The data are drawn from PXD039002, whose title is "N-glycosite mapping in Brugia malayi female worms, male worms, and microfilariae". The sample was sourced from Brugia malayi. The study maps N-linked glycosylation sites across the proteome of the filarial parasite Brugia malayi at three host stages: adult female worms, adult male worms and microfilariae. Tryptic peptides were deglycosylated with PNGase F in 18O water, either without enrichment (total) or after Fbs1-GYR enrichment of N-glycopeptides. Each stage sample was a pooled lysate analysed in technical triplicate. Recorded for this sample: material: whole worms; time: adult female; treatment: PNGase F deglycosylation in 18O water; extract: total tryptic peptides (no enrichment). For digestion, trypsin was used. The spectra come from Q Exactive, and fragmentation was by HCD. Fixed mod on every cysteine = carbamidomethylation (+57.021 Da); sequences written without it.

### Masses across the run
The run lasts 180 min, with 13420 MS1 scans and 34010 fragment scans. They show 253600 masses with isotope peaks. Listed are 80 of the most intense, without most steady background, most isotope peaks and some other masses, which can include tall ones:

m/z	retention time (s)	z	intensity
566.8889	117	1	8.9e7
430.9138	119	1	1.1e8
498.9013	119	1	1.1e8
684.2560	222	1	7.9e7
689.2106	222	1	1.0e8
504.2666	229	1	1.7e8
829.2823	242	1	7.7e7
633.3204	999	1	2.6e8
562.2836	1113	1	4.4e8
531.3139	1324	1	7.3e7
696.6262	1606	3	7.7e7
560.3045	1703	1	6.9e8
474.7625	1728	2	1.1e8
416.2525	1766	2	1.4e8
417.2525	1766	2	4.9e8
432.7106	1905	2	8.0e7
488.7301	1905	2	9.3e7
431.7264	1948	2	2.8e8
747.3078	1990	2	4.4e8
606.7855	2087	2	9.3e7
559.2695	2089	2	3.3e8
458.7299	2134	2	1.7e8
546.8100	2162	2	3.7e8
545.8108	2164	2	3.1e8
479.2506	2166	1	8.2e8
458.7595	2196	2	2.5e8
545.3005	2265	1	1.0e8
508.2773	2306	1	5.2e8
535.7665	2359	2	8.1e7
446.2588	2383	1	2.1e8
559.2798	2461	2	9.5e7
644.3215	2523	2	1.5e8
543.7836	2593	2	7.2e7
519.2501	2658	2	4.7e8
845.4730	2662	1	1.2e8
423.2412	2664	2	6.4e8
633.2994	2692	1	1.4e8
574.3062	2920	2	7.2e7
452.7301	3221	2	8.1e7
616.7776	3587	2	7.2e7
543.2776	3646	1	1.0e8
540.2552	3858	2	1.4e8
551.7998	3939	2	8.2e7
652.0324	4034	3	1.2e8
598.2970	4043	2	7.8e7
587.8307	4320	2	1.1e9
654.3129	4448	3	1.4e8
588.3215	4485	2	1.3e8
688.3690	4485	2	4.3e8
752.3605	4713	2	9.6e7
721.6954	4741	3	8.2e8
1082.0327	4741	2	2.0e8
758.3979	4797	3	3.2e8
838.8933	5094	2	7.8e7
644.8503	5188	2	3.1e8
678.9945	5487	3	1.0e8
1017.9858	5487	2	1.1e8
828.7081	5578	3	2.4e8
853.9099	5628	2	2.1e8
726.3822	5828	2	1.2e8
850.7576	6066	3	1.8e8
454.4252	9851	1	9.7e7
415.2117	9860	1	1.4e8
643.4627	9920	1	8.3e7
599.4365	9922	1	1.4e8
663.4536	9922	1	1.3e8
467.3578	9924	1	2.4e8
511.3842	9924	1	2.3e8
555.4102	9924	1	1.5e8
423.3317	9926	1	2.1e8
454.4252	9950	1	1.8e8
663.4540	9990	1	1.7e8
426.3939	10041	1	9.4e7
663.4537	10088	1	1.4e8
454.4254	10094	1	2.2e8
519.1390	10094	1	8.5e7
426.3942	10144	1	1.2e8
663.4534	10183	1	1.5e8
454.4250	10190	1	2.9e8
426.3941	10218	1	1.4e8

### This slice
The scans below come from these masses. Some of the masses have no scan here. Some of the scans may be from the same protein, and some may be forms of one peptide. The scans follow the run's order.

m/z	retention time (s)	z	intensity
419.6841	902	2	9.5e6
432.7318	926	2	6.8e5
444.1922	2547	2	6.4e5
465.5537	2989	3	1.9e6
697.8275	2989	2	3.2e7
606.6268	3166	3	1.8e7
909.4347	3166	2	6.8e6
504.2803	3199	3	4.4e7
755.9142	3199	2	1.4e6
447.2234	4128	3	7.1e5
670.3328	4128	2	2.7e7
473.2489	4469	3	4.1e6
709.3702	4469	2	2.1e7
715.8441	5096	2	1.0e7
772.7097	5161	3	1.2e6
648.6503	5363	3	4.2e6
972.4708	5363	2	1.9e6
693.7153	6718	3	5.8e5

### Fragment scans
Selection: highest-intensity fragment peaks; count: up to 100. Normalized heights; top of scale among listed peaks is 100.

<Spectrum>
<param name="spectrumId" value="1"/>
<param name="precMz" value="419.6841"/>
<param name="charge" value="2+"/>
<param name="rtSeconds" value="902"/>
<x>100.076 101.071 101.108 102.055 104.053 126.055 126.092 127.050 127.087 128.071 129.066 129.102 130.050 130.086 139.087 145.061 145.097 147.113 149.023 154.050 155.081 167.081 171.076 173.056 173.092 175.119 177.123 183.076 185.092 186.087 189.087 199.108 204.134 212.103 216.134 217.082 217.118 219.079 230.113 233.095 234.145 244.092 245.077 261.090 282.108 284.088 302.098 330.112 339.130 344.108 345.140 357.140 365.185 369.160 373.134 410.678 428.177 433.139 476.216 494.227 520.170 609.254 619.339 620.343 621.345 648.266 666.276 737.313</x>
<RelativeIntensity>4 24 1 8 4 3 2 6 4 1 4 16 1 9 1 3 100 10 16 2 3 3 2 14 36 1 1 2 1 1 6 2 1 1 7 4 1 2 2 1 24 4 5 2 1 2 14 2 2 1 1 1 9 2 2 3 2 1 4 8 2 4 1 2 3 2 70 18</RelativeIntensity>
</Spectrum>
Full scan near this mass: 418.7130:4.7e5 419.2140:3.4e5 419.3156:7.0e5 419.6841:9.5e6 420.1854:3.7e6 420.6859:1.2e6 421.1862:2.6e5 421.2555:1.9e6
What each peak is: {"y1": 147.113, "y2": 234.145, "y3": 365.185, "y4": 494.227, "y5": 609.254, "y6": 666.276, "y7": 737.313, "y7^2+": 369.160, "b2": 173.092, "b3": 230.113, "b4": 345.140, "y1-H2O": 129.102, "y1-NH3": 130.086, "y2-H2O": 216.134, "y2-NH3": 217.118, "y4-H2O": 476.216, "y6-H2O": 648.266, "b2-H2O": 155.081, "b3-H2O": 212.103, "a2": 145.097, "precursor-H2O^2+": 410.678, "int. AG-CO": 101.071, "int. AG": 129.066, "int. GD-CO": 145.061, "int. GD": 173.056, "int. DE-CO": 217.082, "int. MS": 219.079, "int. EM-CO": 233.095, "int. AGD": 244.092, "int. DE": 245.077, "int. EM": 261.090, "int. GDE-H2O": 284.088, "int. GDE": 302.098, "int. AGDE": 373.134, "int. GDEM": 433.139, "imm(K)": 101.108, "imm(E)": 102.055, "imm(M)": 104.053}
Call: TAGDEMSK
Confidence: confident

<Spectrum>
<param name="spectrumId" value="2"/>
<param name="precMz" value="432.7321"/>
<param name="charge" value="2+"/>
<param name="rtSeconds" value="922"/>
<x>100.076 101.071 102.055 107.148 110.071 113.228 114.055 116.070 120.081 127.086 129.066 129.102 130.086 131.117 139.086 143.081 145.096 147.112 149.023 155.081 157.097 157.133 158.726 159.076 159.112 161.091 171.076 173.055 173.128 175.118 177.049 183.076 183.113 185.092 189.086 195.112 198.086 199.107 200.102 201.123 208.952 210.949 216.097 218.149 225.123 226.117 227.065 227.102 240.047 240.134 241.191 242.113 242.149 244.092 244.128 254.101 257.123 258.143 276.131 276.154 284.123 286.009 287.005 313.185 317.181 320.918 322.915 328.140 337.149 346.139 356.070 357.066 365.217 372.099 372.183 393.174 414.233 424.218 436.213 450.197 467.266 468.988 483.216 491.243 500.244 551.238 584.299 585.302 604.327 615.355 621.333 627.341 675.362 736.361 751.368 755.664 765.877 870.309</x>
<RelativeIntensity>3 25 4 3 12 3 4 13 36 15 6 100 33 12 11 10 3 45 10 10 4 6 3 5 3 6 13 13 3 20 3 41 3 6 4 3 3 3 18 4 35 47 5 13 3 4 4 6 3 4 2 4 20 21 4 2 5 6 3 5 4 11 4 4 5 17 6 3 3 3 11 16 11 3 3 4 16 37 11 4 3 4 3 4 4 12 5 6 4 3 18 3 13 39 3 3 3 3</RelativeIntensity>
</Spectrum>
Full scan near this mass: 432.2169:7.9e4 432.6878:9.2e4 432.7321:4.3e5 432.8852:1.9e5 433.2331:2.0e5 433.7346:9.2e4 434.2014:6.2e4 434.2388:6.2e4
What each peak is: {"y1": 147.112, "y2": 218.149, "y3": 365.217, "y6": 621.333, "y7": 736.361, "b2": 244.128, "b4": 372.183, "b5": 500.244, "y1-H2O": 129.102, "y1-NH3": 130.086, "y2-NH3": 201.123, "b2-H2O": 226.117, "b2-NH3": 227.102, "b3-NH3": 284.123, "b5-NH3": 483.216, "b5-NH3^2+": 242.113, "precursor-NH3^2+": 424.218, "int. DGA": 244.092, "int. GAQ": 257.123, "imm(Q)": 101.071, "imm(F)": 120.081}
Call: KDGAQFAK
Confidence: confident

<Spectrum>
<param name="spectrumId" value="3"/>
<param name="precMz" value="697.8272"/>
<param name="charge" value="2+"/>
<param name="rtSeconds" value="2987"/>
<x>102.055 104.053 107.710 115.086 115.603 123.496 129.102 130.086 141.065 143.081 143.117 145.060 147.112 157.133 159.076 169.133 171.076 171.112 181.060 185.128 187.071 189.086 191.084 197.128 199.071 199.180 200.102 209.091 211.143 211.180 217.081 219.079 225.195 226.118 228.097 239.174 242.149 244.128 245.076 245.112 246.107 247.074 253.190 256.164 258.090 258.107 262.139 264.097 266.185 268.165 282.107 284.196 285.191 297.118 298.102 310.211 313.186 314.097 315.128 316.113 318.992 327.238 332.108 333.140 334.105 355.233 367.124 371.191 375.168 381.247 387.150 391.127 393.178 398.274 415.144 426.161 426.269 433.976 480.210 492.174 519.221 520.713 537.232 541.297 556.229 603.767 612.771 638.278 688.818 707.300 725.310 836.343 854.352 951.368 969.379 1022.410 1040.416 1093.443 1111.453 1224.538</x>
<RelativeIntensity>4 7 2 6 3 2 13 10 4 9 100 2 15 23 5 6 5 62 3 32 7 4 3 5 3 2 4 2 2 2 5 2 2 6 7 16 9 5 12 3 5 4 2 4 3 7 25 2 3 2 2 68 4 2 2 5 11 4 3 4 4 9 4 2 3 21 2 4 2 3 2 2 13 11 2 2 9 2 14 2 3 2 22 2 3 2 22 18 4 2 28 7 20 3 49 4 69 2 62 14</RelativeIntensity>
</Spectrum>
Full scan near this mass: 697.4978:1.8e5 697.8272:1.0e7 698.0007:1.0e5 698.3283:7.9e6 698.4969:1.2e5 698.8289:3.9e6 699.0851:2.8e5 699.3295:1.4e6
What each peak is: {"y1": 147.112, "y2": 262.139, "y3": 393.178, "y4": 480.210, "y5": 537.232, "y6": 638.278, "y7": 725.310, "y8": 854.352, "y9": 969.379, "y10": 1040.416, "y10^2+": 520.713, "y11": 1111.453, "y11^2+": 556.229, "y12": 1224.538, "y12^2+": 612.771, "b2": 171.112, "b3": 284.196, "b4": 355.233, "b5": 426.269, "b6": 541.297, "y1-H2O": 129.102, "y1-NH3": 130.086, "y2-H2O": 244.128, "y2-NH3": 245.112, "y3-H2O": 375.168, "y5-H2O": 519.221, "y7-H2O": 707.300, "y8-H2O": 836.343, "y9-H2O": 951.368, "y10-H2O": 1022.410, "y11-H2O": 1093.443, "y12-H2O^2+": 603.767, "b3-H2O": 266.185, "a2": 143.117, "a4": 327.238, "a5": 398.274, "precursor-H2O^2+": 688.818, "int. AA-CO": 115.086, "int. TG-H2O": 141.065, "int. AA": 143.081, "int. GS": 145.060, "int. LA-CO": 157.133, "int. TG": 159.076, "int. ST-H2O": 171.076, "int. LA": 185.128, "int. AD": 187.071, "int. ST": 189.086, "int. SM-CO": 191.084, "int. ES-H2O": 199.071, "int. ES": 217.081, "int. SM": 219.079, "int. STG-H2O": 228.097, "int. DE": 245.076, "int. STG": 246.107, "int. MD": 247.074, "int. LAA": 256.164, "int. AAD": 258.107, "int. ADE-H2O": 298.102, "int. DES-H2O": 314.097, "int. ADE": 316.113, "int. DES": 332.108, "int. STGS": 333.140, "int. SMD": 334.105, "int. LAAD": 371.191, "int. AADE": 387.150, "int. GSMD": 391.127, "imm(E)": 102.055, "imm(M)": 104.053}
Call: GILAADESTGSMDK
Confidence: confident

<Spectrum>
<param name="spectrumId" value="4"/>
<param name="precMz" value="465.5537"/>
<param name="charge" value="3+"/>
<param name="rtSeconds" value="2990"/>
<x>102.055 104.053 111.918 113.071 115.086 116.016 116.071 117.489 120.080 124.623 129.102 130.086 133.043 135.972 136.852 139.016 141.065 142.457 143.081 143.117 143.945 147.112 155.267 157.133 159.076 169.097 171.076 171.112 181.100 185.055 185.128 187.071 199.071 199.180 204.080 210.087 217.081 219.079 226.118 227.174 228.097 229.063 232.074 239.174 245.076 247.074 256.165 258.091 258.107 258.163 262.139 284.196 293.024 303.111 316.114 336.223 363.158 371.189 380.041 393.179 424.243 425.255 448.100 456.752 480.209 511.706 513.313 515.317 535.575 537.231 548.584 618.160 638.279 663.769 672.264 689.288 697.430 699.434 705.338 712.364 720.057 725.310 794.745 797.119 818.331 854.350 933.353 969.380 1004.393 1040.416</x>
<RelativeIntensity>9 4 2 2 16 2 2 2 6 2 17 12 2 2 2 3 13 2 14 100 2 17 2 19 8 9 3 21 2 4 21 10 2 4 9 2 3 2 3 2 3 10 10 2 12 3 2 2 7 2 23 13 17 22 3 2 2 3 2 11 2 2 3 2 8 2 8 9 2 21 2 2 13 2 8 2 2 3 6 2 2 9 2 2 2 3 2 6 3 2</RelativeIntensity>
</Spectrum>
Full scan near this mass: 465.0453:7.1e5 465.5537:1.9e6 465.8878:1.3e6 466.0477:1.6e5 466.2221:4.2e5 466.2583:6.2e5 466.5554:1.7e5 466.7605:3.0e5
Same neutral mass as scan 3, in a different charge state and at about the same time. Recurring here: scan 3's y3, y4, y5, y6, y7, y8, y9 and y10.
What each peak is: {"y1": 147.112, "y2": 262.139, "y3": 393.179, "y4": 480.209, "y5": 537.231, "y6": 638.279, "y7": 725.310, "y7^2+": 363.158, "y8": 854.350, "y9": 969.380, "y10": 1040.416, "b2": 171.112, "b3": 284.196, "y1-H2O": 129.102, "y1-NH3": 130.086, "y10-H2O^2+": 511.706, "a2": 143.117, "int. AA-CO": 115.086, "int. TG-H2O": 141.065, "int. AA": 143.081, "int. LA-CO": 157.133, "int. TG": 159.076, "int. LA": 185.128, "int. AD": 187.071, "int. ES-H2O": 199.071, "int. IL-CO": 199.180, "int. ES": 217.081, "int. SM": 219.079, "int. IL": 227.174, "int. DE": 245.076, "int. MD": 247.074, "int. LAA": 256.165, "int. AAD": 258.107, "int. ADE": 316.114, "int. LAAD": 371.189, "imm(E)": 102.055, "imm(M)": 104.053}
Call: GILAADESTGSMDK
Confidence: confident

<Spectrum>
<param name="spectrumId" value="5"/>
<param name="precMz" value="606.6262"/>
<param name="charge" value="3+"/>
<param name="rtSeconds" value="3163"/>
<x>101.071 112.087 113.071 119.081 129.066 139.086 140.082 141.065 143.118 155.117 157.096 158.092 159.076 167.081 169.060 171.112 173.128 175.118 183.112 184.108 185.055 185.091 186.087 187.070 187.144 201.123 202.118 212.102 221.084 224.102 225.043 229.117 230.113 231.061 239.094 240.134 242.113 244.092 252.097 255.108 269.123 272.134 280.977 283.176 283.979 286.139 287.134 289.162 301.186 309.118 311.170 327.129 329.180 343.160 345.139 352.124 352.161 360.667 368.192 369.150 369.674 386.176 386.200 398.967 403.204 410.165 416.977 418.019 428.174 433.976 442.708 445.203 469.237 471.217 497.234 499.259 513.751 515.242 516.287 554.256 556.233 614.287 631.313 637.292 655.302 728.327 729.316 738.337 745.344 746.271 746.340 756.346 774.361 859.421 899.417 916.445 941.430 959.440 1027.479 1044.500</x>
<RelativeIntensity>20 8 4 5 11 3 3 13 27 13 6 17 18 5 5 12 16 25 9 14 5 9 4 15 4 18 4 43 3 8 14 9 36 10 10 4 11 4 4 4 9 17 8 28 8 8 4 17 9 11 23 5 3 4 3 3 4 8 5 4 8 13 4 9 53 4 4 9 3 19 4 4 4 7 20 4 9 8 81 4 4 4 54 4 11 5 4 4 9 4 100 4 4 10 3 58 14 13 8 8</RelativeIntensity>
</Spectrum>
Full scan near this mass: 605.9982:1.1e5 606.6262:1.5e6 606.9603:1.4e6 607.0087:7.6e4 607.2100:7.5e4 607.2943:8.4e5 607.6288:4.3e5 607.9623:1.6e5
What each peak is: {"y1": 175.118, "y2": 289.162, "y3": 403.204, "y4": 516.287, "y5": 631.313, "y6": 746.340, "y7": 859.421, "y8": 916.445, "y9": 1044.500, "y14^2+": 745.344, "b2": 129.066, "b3": 230.113, "b4": 329.180, "b5": 386.200, "b6": 515.242, "b9": 774.361, "b11": 959.440, "y1-NH3": 158.092, "y2-NH3": 272.134, "y3-NH3": 386.176, "y4-NH3": 499.259, "y5-NH3": 614.287, "y6-H2O": 728.327, "y6-NH3": 729.316, "y8-NH3": 899.417, "y9-NH3": 1027.479, "y9-H2O^2+": 513.751, "b3-H2O": 212.102, "b4-H2O": 311.170, "b5-H2O": 368.192, "b6-H2O": 497.234, "b7-H2O": 554.256, "b8-H2O": 655.302, "b9-H2O": 756.346, "b11-H2O": 941.430, "a2": 101.071, "a3": 202.118, "a4": 301.186, "int. GT-H2O": 141.065, "int. GL-CO": 143.118, "int. VG": 157.096, "int. GT": 159.076, "int. GE-H2O": 169.060, "int. GL": 171.112, "int. TV-CO": 173.128, "int. TV-H2O": 183.112, "int. QG": 186.087, "int. GE": 187.070, "int. TV": 201.123, "int. LD": 229.117, "int. DD": 231.061, "int. GEG": 244.092, "int. TQG-H2O": 269.123, "int. VGE": 286.139, "int. TQG": 287.134, "int. DLN": 343.160, "int. GEGT": 345.139, "imm(R-NH3)": 112.087}
Call: AGTVGEGTTQGLDDLNNR
Confidence: confident

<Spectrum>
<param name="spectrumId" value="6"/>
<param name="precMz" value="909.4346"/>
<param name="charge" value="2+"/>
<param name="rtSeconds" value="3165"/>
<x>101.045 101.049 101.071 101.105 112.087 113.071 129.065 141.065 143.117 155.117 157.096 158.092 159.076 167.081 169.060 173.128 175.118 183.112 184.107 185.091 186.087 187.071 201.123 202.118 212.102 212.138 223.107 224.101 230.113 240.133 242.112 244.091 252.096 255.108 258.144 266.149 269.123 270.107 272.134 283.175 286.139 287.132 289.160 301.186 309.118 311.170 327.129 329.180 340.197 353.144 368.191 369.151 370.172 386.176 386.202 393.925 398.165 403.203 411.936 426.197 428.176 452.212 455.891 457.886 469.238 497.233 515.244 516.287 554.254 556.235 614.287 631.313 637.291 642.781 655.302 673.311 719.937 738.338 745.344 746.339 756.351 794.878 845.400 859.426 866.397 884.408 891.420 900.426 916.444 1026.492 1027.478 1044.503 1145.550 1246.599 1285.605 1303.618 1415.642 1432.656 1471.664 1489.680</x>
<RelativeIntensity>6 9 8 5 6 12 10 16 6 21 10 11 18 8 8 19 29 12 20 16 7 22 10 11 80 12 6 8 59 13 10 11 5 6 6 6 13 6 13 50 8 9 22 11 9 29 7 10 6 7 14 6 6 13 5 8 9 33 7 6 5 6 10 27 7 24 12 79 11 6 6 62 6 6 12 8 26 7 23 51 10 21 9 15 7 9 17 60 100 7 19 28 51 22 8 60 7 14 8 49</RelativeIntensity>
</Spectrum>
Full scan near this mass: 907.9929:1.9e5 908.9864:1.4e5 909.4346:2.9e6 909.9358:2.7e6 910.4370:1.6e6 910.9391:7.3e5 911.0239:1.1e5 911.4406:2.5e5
Same neutral mass as scan 5, at another charge and at about the same time. The peaks in common include that scan's y3, y4, y5, y6, y7, y8, y9 and y14^2+.
What each peak is: {"y1": 175.118, "y2": 289.160, "y3": 403.203, "y4": 516.287, "y5": 631.313, "y6": 746.339, "y7": 859.426, "y8": 916.444, "y9": 1044.503, "y10": 1145.550, "y11": 1246.599, "y12": 1303.618, "y13": 1432.656, "y14": 1489.680, "y14^2+": 745.344, "y15^2+": 794.878, "y16^2+": 845.400, "b2": 129.065, "b3": 230.113, "b4": 329.180, "b5": 386.202, "b6": 515.244, "b8": 673.311, "y1-NH3": 158.092, "y2-NH3": 272.134, "y3-NH3": 386.176, "y5-NH3": 614.287, "y9-H2O": 1026.492, "y9-NH3": 1027.478, "y12-H2O": 1285.605, "y14-H2O": 1471.664, "b3-H2O": 212.102, "b4-H2O": 311.170, "b5-H2O": 368.191, "b6-H2O": 497.233, "b7-H2O": 554.254, "b8-H2O": 655.302, "b9-H2O": 756.351, "b10-H2O": 884.408, "a2": 101.071, "a3": 202.118, "a4": 301.186, "precursor-H2O^2+": 900.426, "int. GT-H2O": 141.065, "int. VG": 157.096, "int. GT": 159.076, "int. GE-H2O": 169.060, "int. TV-CO": 173.128, "int. TV-H2O": 183.112, "int. QG": 186.087, "int. GE": 187.071, "int. TV": 201.123, "int. GTV-H2O": 240.133, "int. GEG": 244.091, "int. GTV": 258.144, "int. TQG-H2O": 269.123, "int. VGE": 286.139, "int. TQG": 287.132, "imm(R-NH3)": 112.087}
Call: AGTVGEGTTQGLDDLNNR
Confidence: confident

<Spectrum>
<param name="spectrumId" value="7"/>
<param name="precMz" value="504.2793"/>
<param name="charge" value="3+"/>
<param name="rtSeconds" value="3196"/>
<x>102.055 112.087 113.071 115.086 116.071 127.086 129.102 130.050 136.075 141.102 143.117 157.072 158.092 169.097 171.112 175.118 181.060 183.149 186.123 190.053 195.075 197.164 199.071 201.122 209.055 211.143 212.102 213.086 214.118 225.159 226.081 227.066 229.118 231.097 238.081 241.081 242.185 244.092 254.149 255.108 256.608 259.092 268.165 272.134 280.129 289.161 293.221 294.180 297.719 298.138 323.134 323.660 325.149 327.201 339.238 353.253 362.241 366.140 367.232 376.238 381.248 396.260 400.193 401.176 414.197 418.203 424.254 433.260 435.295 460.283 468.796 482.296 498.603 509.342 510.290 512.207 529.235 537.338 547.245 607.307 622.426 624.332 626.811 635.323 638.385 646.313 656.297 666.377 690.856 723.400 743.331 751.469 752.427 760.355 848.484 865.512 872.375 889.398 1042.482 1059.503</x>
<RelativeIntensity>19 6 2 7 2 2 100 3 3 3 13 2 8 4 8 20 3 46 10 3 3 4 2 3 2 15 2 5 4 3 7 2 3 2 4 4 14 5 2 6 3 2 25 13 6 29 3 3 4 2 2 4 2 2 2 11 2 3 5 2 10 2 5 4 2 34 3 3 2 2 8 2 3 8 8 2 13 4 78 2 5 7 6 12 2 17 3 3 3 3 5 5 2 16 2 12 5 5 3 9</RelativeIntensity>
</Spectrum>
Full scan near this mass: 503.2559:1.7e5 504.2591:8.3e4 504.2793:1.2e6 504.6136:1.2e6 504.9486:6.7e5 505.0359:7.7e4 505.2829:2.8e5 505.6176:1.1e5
What each peak is: {"y1": 175.118, "y2": 289.161, "y3": 418.203, "y4": 547.245, "y5": 646.313, "y5^2+": 323.660, "y6": 760.355, "y7": 889.398, "y9": 1059.503, "y11^2+": 635.323, "b2": 242.185, "b3": 339.238, "b5": 509.342, "b6": 622.426, "b7": 751.469, "b7^2+": 376.238, "b8": 865.512, "b8^2+": 433.260, "y1-NH3": 158.092, "y2-NH3": 272.134, "y3-H2O": 400.193, "y3-NH3": 401.176, "y4-H2O": 529.235, "y6-NH3": 743.331, "y7-NH3": 872.375, "y9-NH3": 1042.482, "y11-NH3^2+": 626.811, "y12-NH3^2+": 690.856, "b2-NH3": 225.159, "b4-NH3": 435.295, "b7-H2O^2+": 367.232, "b8-NH3": 848.484, "b8-H2O^2+": 424.254, "precursor-NH3^3+": 498.603, "int. IG-CO": 143.117, "int. IG": 171.112, "int. PI-CO": 183.149, "int. NV-CO": 186.123, "int. VE-CO": 201.122, "int. PI": 211.143, "int. NV": 214.118, "int. EN-H2O": 226.081, "int. VE": 229.118, "int. EE-CO": 231.097, "int. EE-H2O": 241.081, "int. EN": 244.092, "int. EE": 259.092, "int. PIG": 268.165, "int. PIGL": 381.248, "int. KPIG": 396.260, "int. GLEN": 414.197, "int. PIGLE": 510.290, "int. PIGLEN": 624.332, "imm(E)": 102.055, "imm(R-NH3)": 112.087}
Call: LKPIGLENVEENR
Confidence: confident

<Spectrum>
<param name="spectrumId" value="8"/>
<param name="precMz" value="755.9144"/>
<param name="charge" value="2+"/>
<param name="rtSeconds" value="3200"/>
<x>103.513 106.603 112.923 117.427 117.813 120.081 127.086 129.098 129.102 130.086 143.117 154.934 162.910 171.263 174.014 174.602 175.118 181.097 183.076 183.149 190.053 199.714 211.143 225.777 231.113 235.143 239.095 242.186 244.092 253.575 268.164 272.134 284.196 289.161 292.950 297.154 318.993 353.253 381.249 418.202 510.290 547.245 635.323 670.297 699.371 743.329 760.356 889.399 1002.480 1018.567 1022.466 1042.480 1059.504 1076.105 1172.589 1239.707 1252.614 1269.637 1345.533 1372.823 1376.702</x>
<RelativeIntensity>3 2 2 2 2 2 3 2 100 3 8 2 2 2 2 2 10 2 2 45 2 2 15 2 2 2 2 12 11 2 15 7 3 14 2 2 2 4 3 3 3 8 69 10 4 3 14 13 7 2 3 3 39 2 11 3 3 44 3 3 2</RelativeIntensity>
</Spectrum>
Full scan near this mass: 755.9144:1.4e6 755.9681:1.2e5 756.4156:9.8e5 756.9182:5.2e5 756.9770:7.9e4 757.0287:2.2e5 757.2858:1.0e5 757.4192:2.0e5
Same neutral mass as scan 7, in a different charge state and at about the same time. Shared peaks include scan 7's y1, y2, y3, y4, y6, y7, y9 and y11^2+.
What each peak is: {"y1": 175.118, "y2": 289.161, "y3": 418.202, "y4": 547.245, "y6": 760.356, "y7": 889.399, "y8": 1002.480, "y9": 1059.504, "y10": 1172.589, "y11": 1269.637, "y11^2+": 635.323, "y12^2+": 699.371, "b2": 242.186, "y2-NH3": 272.134, "y6-NH3": 743.329, "y9-NH3": 1042.480, "y11-NH3": 1252.614, "int. PI-CO": 183.149, "int. PI": 211.143, "int. EN": 244.092, "int. PIG": 268.164, "int. IGL": 284.196, "int. PIGL": 381.249, "int. PIGLE": 510.290}
Call: LKPIGLENVEENR
Confidence: confident

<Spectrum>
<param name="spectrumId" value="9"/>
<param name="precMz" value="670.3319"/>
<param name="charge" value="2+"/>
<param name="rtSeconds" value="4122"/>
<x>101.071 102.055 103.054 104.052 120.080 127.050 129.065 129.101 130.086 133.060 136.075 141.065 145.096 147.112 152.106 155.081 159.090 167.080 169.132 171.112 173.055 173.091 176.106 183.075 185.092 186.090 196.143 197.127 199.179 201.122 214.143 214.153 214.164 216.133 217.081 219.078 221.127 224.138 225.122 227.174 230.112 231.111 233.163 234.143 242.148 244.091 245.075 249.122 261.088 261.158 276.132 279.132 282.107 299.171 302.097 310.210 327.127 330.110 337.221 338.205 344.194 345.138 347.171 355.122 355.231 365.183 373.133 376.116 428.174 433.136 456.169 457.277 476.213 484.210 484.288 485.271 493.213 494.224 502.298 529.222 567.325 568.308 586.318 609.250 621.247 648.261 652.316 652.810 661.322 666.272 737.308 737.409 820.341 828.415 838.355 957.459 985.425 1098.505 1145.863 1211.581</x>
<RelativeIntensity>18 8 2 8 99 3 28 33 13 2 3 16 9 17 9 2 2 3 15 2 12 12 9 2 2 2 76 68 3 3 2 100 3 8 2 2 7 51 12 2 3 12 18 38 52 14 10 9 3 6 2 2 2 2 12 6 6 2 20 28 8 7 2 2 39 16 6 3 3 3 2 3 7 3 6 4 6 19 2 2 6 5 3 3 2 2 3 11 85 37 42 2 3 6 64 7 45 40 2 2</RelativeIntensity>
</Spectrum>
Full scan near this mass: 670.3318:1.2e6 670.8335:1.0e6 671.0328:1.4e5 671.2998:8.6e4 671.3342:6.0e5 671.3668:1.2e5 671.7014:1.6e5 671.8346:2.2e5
Compared with scan 1, the neutral mass is about 501.30 Da heavier. Recurring here: scan 1's y1, y2, y3, y4, y5, y6 and y7.
What each peak is: {"y1": 147.112, "y2": 234.143, "y3": 365.183, "y4": 494.224, "y5": 609.250, "y6": 666.272, "y7": 737.308, "y8": 838.355, "y9": 985.425, "y9^2+": 493.213, "y10": 1098.505, "y11": 1211.581, "b2": 242.148, "b3": 355.231, "b4": 502.298, "y1-H2O": 129.101, "y1-NH3": 130.086, "y2-H2O": 216.133, "y3-H2O": 347.171, "y4-H2O": 476.213, "y6-H2O": 648.261, "y8-H2O": 820.341, "y9-H2O^2+": 484.210, "b2-H2O": 224.138, "b2-NH3": 225.122, "b3-H2O": 337.221, "b3-NH3": 338.205, "b4-H2O": 484.288, "b4-NH3": 485.271, "b5-NH3": 586.318, "b8-H2O": 828.415, "b9-H2O": 957.459, "a1": 101.071, "a2": 214.153, "precursor-H2O^2+": 661.322, "int. AG": 129.065, "int. TA-CO": 145.096, "int. TA-H2O": 155.081, "int. GD": 173.055, "int. TA": 173.091, "int. LL-CO": 199.179, "int. DE-CO": 217.081, "int. MS": 219.078, "int. FT-CO": 221.127, "int. LL": 227.174, "int. TAG": 230.112, "int. FT-H2O": 231.111, "int. LF-CO": 233.163, "int. AGD": 244.091, "int. DE": 245.075, "int. FT": 249.122, "int. EM": 261.088, "int. LF": 261.158, "int. GDE": 302.097, "int. TAGD": 345.138, "int. AGDE": 373.133, "int. DEM": 376.116, "int. GDEM": 433.136, "imm(E)": 102.055, "imm(M)": 104.052, "imm(F)": 120.080}
Call: QLLFTAGDEMSK
Confidence: confident

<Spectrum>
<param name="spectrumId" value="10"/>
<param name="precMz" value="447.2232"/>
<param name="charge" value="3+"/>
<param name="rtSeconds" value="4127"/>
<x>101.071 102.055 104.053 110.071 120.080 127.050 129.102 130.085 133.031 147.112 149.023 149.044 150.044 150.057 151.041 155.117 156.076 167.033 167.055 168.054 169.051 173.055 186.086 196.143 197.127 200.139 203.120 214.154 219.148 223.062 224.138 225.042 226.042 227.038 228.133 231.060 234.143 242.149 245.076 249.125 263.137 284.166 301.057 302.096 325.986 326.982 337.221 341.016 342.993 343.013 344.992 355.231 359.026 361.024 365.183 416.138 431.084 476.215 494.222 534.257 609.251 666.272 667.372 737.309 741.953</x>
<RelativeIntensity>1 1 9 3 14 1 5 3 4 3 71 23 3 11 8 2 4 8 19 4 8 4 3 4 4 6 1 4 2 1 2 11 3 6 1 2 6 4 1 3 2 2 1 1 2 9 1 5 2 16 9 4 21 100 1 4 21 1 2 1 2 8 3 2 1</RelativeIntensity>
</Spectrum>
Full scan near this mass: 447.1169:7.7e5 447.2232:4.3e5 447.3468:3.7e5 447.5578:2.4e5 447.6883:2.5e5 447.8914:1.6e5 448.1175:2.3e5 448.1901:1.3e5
Same neutral mass as scan 9, at another charge and at about the same time. The peaks in common include scan 9's b3, y1, y2, y3, y4, y5, y6 and y7.
What each peak is: {"y1": 147.112, "y2": 234.143, "y3": 365.183, "y4": 494.222, "y5": 609.251, "y6": 666.272, "y7": 737.309, "b2": 242.149, "b3": 355.231, "y1-H2O": 129.102, "y1-NH3": 130.085, "y4-H2O": 476.215, "b2-H2O": 224.138, "b3-H2O": 337.221, "a1": 101.071, "a2": 214.154, "imm(E)": 102.055, "imm(M)": 104.053, "imm(F)": 120.080}
Call: QLLFTAGDEMSK
Confidence: fairly confident

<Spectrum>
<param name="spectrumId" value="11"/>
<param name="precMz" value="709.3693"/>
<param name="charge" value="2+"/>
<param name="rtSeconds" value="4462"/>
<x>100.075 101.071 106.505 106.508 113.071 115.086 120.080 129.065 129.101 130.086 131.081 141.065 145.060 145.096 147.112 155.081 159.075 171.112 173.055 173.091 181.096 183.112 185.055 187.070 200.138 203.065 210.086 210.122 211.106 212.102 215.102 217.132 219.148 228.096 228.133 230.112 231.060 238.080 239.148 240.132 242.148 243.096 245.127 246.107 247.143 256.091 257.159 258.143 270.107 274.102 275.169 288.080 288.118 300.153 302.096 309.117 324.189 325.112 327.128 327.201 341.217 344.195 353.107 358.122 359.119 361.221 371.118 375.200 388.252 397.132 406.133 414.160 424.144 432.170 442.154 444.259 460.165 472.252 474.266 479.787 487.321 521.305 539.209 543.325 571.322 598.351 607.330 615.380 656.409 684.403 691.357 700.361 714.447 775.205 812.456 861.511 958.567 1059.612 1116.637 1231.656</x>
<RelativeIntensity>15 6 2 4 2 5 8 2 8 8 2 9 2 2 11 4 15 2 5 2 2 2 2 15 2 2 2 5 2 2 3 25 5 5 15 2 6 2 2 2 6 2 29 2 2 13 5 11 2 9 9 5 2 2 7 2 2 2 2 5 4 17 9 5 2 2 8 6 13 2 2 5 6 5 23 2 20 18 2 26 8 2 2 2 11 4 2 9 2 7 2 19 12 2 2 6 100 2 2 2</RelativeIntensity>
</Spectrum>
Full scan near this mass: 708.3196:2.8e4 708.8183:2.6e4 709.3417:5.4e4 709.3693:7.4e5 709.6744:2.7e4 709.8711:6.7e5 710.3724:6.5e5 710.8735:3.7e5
What each peak is: {"y1": 147.112, "y2": 275.169, "y3": 388.252, "y4": 487.321, "y5": 615.380, "y6": 714.447, "y7": 861.511, "y8": 958.567, "y8^2+": 479.787, "y9": 1059.612, "y10": 1116.637, "y11": 1231.656, "b2": 187.070, "b3": 302.096, "b4": 359.119, "b5": 460.165, "y1-H2O": 129.101, "y1-NH3": 130.086, "y2-H2O": 257.159, "y2-NH3": 258.143, "y5-NH3": 598.351, "y9-H2O^2+": 521.305, "y11-H2O^2+": 607.330, "b5-H2O": 442.154, "b6-H2O": 539.209, "a2": 159.075, "a3": 274.102, "a5": 432.170, "precursor-H2O^2+": 700.361, "int. DG-CO": 145.060, "int. DG": 173.055, "int. VQ-CO": 200.138, "int. DD-CO": 203.065, "int. PF-CO": 217.132, "int. FV-CO": 219.148, "int. VQ": 228.133, "int. DD": 231.060, "int. LQ": 242.148, "int. PF": 245.127, "int. FV": 247.143, "int. DDG": 288.080, "int. VQV": 327.201, "int. QVL": 341.217, "int. PFV": 344.195, "int. FVQ": 375.200, "int. PFVQ": 472.252, "int. FVQV": 474.266, "int. PFVQV": 571.322, "int. PFVQVL": 684.403, "imm(Q)": 101.071, "imm(F)": 120.080}
Call: ADDGTPFVQVLQK
Confidence: confident

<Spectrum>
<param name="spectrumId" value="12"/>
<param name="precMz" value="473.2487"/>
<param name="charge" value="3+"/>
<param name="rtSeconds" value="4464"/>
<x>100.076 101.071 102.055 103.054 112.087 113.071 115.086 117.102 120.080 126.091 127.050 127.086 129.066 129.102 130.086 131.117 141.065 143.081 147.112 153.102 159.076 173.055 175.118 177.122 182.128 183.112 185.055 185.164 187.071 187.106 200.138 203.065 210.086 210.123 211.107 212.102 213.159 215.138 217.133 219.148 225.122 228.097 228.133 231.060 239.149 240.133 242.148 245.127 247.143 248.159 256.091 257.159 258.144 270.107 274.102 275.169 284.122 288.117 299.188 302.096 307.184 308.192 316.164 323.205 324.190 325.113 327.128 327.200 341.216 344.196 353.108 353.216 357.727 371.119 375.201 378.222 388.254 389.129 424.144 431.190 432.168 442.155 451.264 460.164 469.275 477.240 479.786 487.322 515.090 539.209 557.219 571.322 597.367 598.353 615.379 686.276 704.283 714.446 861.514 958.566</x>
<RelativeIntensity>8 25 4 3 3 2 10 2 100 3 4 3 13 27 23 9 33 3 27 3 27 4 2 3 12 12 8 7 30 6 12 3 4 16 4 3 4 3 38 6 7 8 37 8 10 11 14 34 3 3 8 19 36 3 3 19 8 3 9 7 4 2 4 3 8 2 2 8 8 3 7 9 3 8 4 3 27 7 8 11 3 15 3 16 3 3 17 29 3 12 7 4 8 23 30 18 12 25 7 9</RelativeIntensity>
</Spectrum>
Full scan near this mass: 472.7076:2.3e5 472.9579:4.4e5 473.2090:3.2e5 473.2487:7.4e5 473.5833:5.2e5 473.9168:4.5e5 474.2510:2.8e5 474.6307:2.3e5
The same neutral mass as scan 11, at another charge and at about the same time. Shared peaks include scan 11's y2, y3, y4, y5, y6, y7, y8 and y8^2+.
What each peak is: {"y1": 147.112, "y2": 275.169, "y3": 388.254, "y4": 487.322, "y5": 615.379, "y5^2+": 308.192, "y6": 714.446, "y6^2+": 357.727, "y7": 861.514, "y8": 958.566, "y8^2+": 479.786, "b2": 187.071, "b3": 302.096, "b5": 460.164, "b6": 557.219, "b7": 704.283, "y1-H2O": 129.102, "y1-NH3": 130.086, "y2-H2O": 257.159, "y2-NH3": 258.144, "y5-NH3": 598.353, "b5-H2O": 442.155, "b6-H2O": 539.209, "b7-H2O": 686.276, "a2": 159.076, "a3": 274.102, "a5": 432.168, "int. DG": 173.055, "int. VL-CO": 185.164, "int. VQ-CO": 200.138, "int. DD-CO": 203.065, "int. VL": 213.159, "int. PF-CO": 217.133, "int. FV-CO": 219.148, "int. VQ": 228.133, "int. DD": 231.060, "int. LQ": 242.148, "int. PF": 245.127, "int. FV": 247.143, "int. VQV": 327.200, "int. QVL": 341.216, "int. PFV": 344.196, "int. FVQ": 375.201, "int. DDGT": 389.129, "int. QVLQ": 469.275, "int. PFVQV": 571.322, "imm(Q)": 101.071, "imm(F)": 120.080}
Call: ADDGTPFVQVLQK
Confidence: confident

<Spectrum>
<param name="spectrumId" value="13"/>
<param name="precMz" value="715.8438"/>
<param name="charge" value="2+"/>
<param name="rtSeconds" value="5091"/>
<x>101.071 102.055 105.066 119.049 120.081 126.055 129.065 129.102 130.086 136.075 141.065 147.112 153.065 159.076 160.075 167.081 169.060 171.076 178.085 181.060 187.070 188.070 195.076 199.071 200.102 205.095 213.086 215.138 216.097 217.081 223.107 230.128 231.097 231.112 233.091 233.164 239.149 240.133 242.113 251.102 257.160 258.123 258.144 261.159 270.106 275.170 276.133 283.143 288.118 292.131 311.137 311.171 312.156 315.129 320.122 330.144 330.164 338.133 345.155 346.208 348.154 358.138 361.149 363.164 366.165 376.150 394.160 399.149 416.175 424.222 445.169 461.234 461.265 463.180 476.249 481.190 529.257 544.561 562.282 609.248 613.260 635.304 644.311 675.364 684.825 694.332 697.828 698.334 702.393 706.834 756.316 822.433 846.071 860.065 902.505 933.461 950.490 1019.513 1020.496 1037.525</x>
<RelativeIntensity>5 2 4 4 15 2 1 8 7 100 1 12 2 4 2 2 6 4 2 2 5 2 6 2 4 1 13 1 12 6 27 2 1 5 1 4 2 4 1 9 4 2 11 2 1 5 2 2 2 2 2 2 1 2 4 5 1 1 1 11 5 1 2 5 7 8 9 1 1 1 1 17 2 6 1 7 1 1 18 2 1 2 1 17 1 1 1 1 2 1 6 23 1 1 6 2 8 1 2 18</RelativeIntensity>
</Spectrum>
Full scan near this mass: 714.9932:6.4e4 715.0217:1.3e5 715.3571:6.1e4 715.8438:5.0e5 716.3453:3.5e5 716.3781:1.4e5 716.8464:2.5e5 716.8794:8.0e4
What each peak is: {"y1": 147.112, "y2": 275.170, "y3": 346.208, "y4": 461.234, "y5": 562.282, "y6": 675.364, "y7": 822.433, "y8": 950.490, "y9": 1037.525, "y11^2+": 644.311, "b2": 231.097, "b3": 394.160, "b4": 481.190, "b5": 609.248, "b6": 756.316, "y1-H2O": 129.102, "y1-NH3": 130.086, "y2-H2O": 257.160, "y2-NH3": 258.144, "y8-NH3": 933.461, "y9-H2O": 1019.513, "y9-NH3": 1020.496, "y11-H2O^2+": 635.304, "b2-H2O": 213.086, "b3-H2O": 376.150, "b4-H2O": 463.180, "a3": 366.165, "precursor-H2O^2+": 706.834, "int. DA-CO": 159.076, "int. DA": 187.070, "int. TD-H2O": 199.071, "int. AQ": 200.102, "int. LT": 215.138, "int. SQ": 216.097, "int. TD": 217.081, "int. SY-CO": 223.107, "int. SY-H2O": 233.091, "int. FL-CO": 233.164, "int. SY": 251.102, "int. FL": 261.159, "int. TDA-H2O": 270.106, "int. QF": 276.133, "int. TDA": 288.118, "int. LTD-H2O": 312.156, "int. DAQ": 315.129, "int. SYS-H2O": 320.122, "int. LTD": 330.164, "int. SYS": 338.133, "int. SQF-H2O": 345.155, "int. SQF": 363.164, "int. TDAQ": 416.175, "int. SQFL": 476.249, "imm(Q)": 101.071, "imm(F)": 120.081, "imm(Y)": 136.075}
Call: [Acetyl]-TSYSQFLTDAQK
Confidence: confident

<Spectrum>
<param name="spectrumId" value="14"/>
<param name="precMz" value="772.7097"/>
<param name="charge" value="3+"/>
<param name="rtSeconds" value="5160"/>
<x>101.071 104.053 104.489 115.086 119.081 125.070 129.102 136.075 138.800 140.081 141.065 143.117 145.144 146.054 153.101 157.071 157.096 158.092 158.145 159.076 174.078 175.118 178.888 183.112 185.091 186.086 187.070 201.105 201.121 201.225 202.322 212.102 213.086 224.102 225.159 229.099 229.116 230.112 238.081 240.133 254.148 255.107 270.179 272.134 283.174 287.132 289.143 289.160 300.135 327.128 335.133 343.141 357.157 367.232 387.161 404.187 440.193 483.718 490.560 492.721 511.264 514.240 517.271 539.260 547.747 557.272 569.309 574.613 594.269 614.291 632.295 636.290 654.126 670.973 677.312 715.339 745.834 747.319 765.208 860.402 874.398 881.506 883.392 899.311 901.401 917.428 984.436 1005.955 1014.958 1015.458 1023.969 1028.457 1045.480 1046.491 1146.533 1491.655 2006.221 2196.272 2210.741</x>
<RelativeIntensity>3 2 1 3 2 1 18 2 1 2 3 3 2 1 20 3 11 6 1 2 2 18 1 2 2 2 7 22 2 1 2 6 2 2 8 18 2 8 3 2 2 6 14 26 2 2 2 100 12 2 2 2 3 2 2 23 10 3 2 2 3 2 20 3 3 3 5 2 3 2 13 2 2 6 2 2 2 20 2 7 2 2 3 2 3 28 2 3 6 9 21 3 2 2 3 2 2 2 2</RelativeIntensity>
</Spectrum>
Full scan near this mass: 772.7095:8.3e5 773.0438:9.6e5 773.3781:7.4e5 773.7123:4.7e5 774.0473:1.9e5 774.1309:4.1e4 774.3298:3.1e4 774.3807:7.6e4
What each peak is: {"y1": 175.118, "y2": 289.160, "y3": 404.187, "y4": 517.271, "y5": 632.295, "y6": 747.319, "y7": 860.402, "y8": 917.428, "y9": 1045.480, "y10": 1146.533, "y14^2+": 745.834, "y17^2+": 874.398, "y20^2+": 1023.969, "b2": 157.096, "b3": 270.179, "b4": 367.232, "b6": 569.309, "y1-NH3": 158.092, "y2-NH3": 272.134, "y3-NH3": 387.161, "y5-H2O": 614.291, "y9-NH3": 1028.457, "y9-H2O^2+": 514.240, "y18-NH3^2+": 901.401, "y20-H2O^2+": 1014.958, "y20-NH3^2+": 1015.458, "a2": 129.102, "int. GT-H2O": 141.065, "int. GT": 159.076, "int. TV-H2O": 183.112, "int. QG": 186.086, "int. GE": 187.070, "int. PM-CO": 201.105, "int. TV": 201.121, "int. TQ-H2O": 212.102, "int. PM": 229.099, "int. LD": 229.116, "int. TQ": 230.112, "int. TQG": 287.132, "int. PMA": 300.135, "int. PMAG": 357.157, "int. PMAGTV": 557.272, "imm(Q)": 101.071, "imm(M)": 104.053, "y9 M+1": 1046.491}
Call: GVIPMAGTVGEGTTQGLDDLN[Deamidated]NR
Confidence: confident

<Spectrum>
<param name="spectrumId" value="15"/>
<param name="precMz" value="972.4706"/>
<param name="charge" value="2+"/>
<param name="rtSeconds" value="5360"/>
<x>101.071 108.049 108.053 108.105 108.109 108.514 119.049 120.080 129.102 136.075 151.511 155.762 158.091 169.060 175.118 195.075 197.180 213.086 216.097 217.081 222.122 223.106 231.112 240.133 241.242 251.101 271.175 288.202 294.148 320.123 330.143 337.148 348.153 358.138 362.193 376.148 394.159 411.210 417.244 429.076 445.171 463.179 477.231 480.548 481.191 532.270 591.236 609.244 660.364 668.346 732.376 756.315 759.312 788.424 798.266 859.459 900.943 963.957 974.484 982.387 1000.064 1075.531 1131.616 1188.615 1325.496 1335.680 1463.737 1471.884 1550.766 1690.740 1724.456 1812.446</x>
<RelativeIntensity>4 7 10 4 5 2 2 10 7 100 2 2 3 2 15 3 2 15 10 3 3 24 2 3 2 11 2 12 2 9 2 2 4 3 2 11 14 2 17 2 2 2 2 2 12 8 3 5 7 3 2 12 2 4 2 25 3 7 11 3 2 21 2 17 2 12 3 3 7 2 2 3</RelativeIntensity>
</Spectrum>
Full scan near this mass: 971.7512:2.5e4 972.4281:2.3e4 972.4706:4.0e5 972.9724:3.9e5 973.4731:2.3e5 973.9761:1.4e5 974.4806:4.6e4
Compared with scan 13, this peptide measures about 513.25 Da heavier. Shared peaks include that scan's b3, b4, b5 and b6. Shifted by that mass: that scan's y1 to 660.364 (y5 here), y2 to 788.424 (y6 here), y3 to 859.459 (y7 here), y4 to 974.484 (y8 here), y5 to 1075.531 (y9 here).
What each peak is: {"y1": 175.118, "y2": 288.202, "y3": 417.244, "y4": 532.270, "y5": 660.364, "y6": 788.424, "y7": 859.459, "y8": 974.484, "y9": 1075.531, "y10": 1188.615, "y11": 1335.680, "y11^2+": 668.346, "y12": 1463.737, "y12^2+": 732.376, "y13": 1550.766, "y15^2+": 900.943, "b3": 394.159, "b4": 481.191, "b5": 609.244, "b6": 756.315, "y1-NH3": 158.091, "y2-NH3": 271.175, "b2-H2O": 213.086, "b3-H2O": 376.148, "b4-H2O": 463.179, "b5-H2O": 591.236, "precursor-NH3^2+": 963.957, "int. SQ": 216.097, "int. TD": 217.081, "int. SY-CO": 223.106, "int. SY": 251.101, "int. FLTD": 477.231, "imm(Q)": 101.071, "imm(F)": 120.080, "imm(Y)": 136.075}
Call: [Acetyl]-TSYSQFLTDAQKDELR
Confidence: confident

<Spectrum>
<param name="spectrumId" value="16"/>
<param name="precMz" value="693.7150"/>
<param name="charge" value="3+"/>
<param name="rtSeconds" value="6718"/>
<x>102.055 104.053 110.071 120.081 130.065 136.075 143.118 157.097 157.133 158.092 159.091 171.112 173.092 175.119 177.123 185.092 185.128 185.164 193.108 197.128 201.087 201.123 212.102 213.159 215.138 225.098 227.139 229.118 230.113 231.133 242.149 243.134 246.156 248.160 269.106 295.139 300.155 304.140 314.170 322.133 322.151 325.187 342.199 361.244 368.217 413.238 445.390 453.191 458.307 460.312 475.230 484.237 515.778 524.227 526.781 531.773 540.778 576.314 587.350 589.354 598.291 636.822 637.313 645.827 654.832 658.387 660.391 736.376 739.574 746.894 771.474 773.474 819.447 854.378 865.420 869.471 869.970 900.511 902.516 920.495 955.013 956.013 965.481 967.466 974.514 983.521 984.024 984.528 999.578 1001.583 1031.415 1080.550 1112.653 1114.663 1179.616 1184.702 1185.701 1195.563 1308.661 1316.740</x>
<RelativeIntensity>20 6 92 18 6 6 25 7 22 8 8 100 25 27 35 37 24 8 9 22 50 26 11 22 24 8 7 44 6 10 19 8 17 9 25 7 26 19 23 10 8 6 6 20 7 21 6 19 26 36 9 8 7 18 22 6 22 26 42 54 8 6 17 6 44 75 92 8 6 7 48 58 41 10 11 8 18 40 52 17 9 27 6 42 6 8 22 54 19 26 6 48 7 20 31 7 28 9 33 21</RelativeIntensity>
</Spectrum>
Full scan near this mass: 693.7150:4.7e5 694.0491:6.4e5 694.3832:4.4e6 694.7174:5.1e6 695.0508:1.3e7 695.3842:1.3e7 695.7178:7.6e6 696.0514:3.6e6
What each peak is: {"y1": 175.119, "y2": 246.156, "y4": 458.307, "y5": 587.350, "y6": 658.387, "y7": 771.474, "y8": 900.511, "y9": 999.578, "y18^2+": 955.013, "y19^2+": 983.521, "b2": 171.112, "b3": 242.149, "b10": 967.466, "b10^2+": 484.237, "b11": 1080.550, "b11^2+": 540.778, "b12": 1179.616, "b13": 1308.661, "b13^2+": 654.832, "b15^2+": 746.894, "y1-NH3": 158.092, "y19-H2O^2+": 974.514, "b4-H2O": 325.187, "b10-H2O^2+": 475.230, "b11-H2O^2+": 531.773, "b13-H2O^2+": 645.827, "a2": 143.118, "int. GAT-H2O": 212.102, "int. GAT": 230.113, "int. TTP": 300.155, "int. PSH-H2O": 304.140, "int. EIA": 314.170, "int. PSH": 322.151, "int. LVE": 342.199, "int. ALVE": 413.238, "int. PSHM": 453.191, "int. PSHMA": 524.227, "int. PSHMAL": 637.313, "imm(E)": 102.055, "imm(M)": 104.053, "imm(H)": 110.071}
Call: IGATTPSHMALVEIAEVLAR
Confidence: confident

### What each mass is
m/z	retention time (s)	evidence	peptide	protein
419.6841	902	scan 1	TAGDEMSK	bma-aldo-1
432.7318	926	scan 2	KDGAQFAK	bma-aldo-1
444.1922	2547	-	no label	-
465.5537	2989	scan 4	GILAADESTGSMDK	bma-aldo-1
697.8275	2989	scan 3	GILAADESTGSMDK	bma-aldo-1
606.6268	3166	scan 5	AGTVGEGTTQGLDDLNNR	bma-aldo-1
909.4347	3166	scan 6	AGTVGEGTTQGLDDLNNR	bma-aldo-1
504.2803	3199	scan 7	LKPIGLENVEENR	bma-aldo-1
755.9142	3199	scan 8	LKPIGLENVEENR	bma-aldo-1
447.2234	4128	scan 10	QLLFTAGDEMSK	bma-aldo-1
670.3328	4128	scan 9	QLLFTAGDEMSK	bma-aldo-1
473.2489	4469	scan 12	ADDGTPFVQVLQK	bma-aldo-1
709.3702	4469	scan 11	ADDGTPFVQVLQK	bma-aldo-1
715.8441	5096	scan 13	[Acetyl]-TSYSQFLTDAQK	bma-aldo-1
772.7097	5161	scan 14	GVIPMAGTVGEGTTQGLDDLN[Deamidated]NR	bma-aldo-1
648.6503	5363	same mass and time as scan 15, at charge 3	[Acetyl]-TSYSQFLTDAQKDELR	bma-aldo-1
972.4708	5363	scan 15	[Acetyl]-TSYSQFLTDAQKDELR	bma-aldo-1
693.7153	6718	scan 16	IGATTPSHMALVEIAEVLAR	bma-aldo-1

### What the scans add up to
- Scans 1, 2, 3, 4, 5, 6, 7, 8, 9, 10, 11, 12, 13, 14, 15 and 16: 11 peptides of Fructose-bisphosphate aldolase (bma-aldo-1, A0A0H5S7G0). These scans cover residues 2-17, 29-42, 44-56, 61-72, 88-100, 112-134, 140-147 and 154-173 of its 363 residues.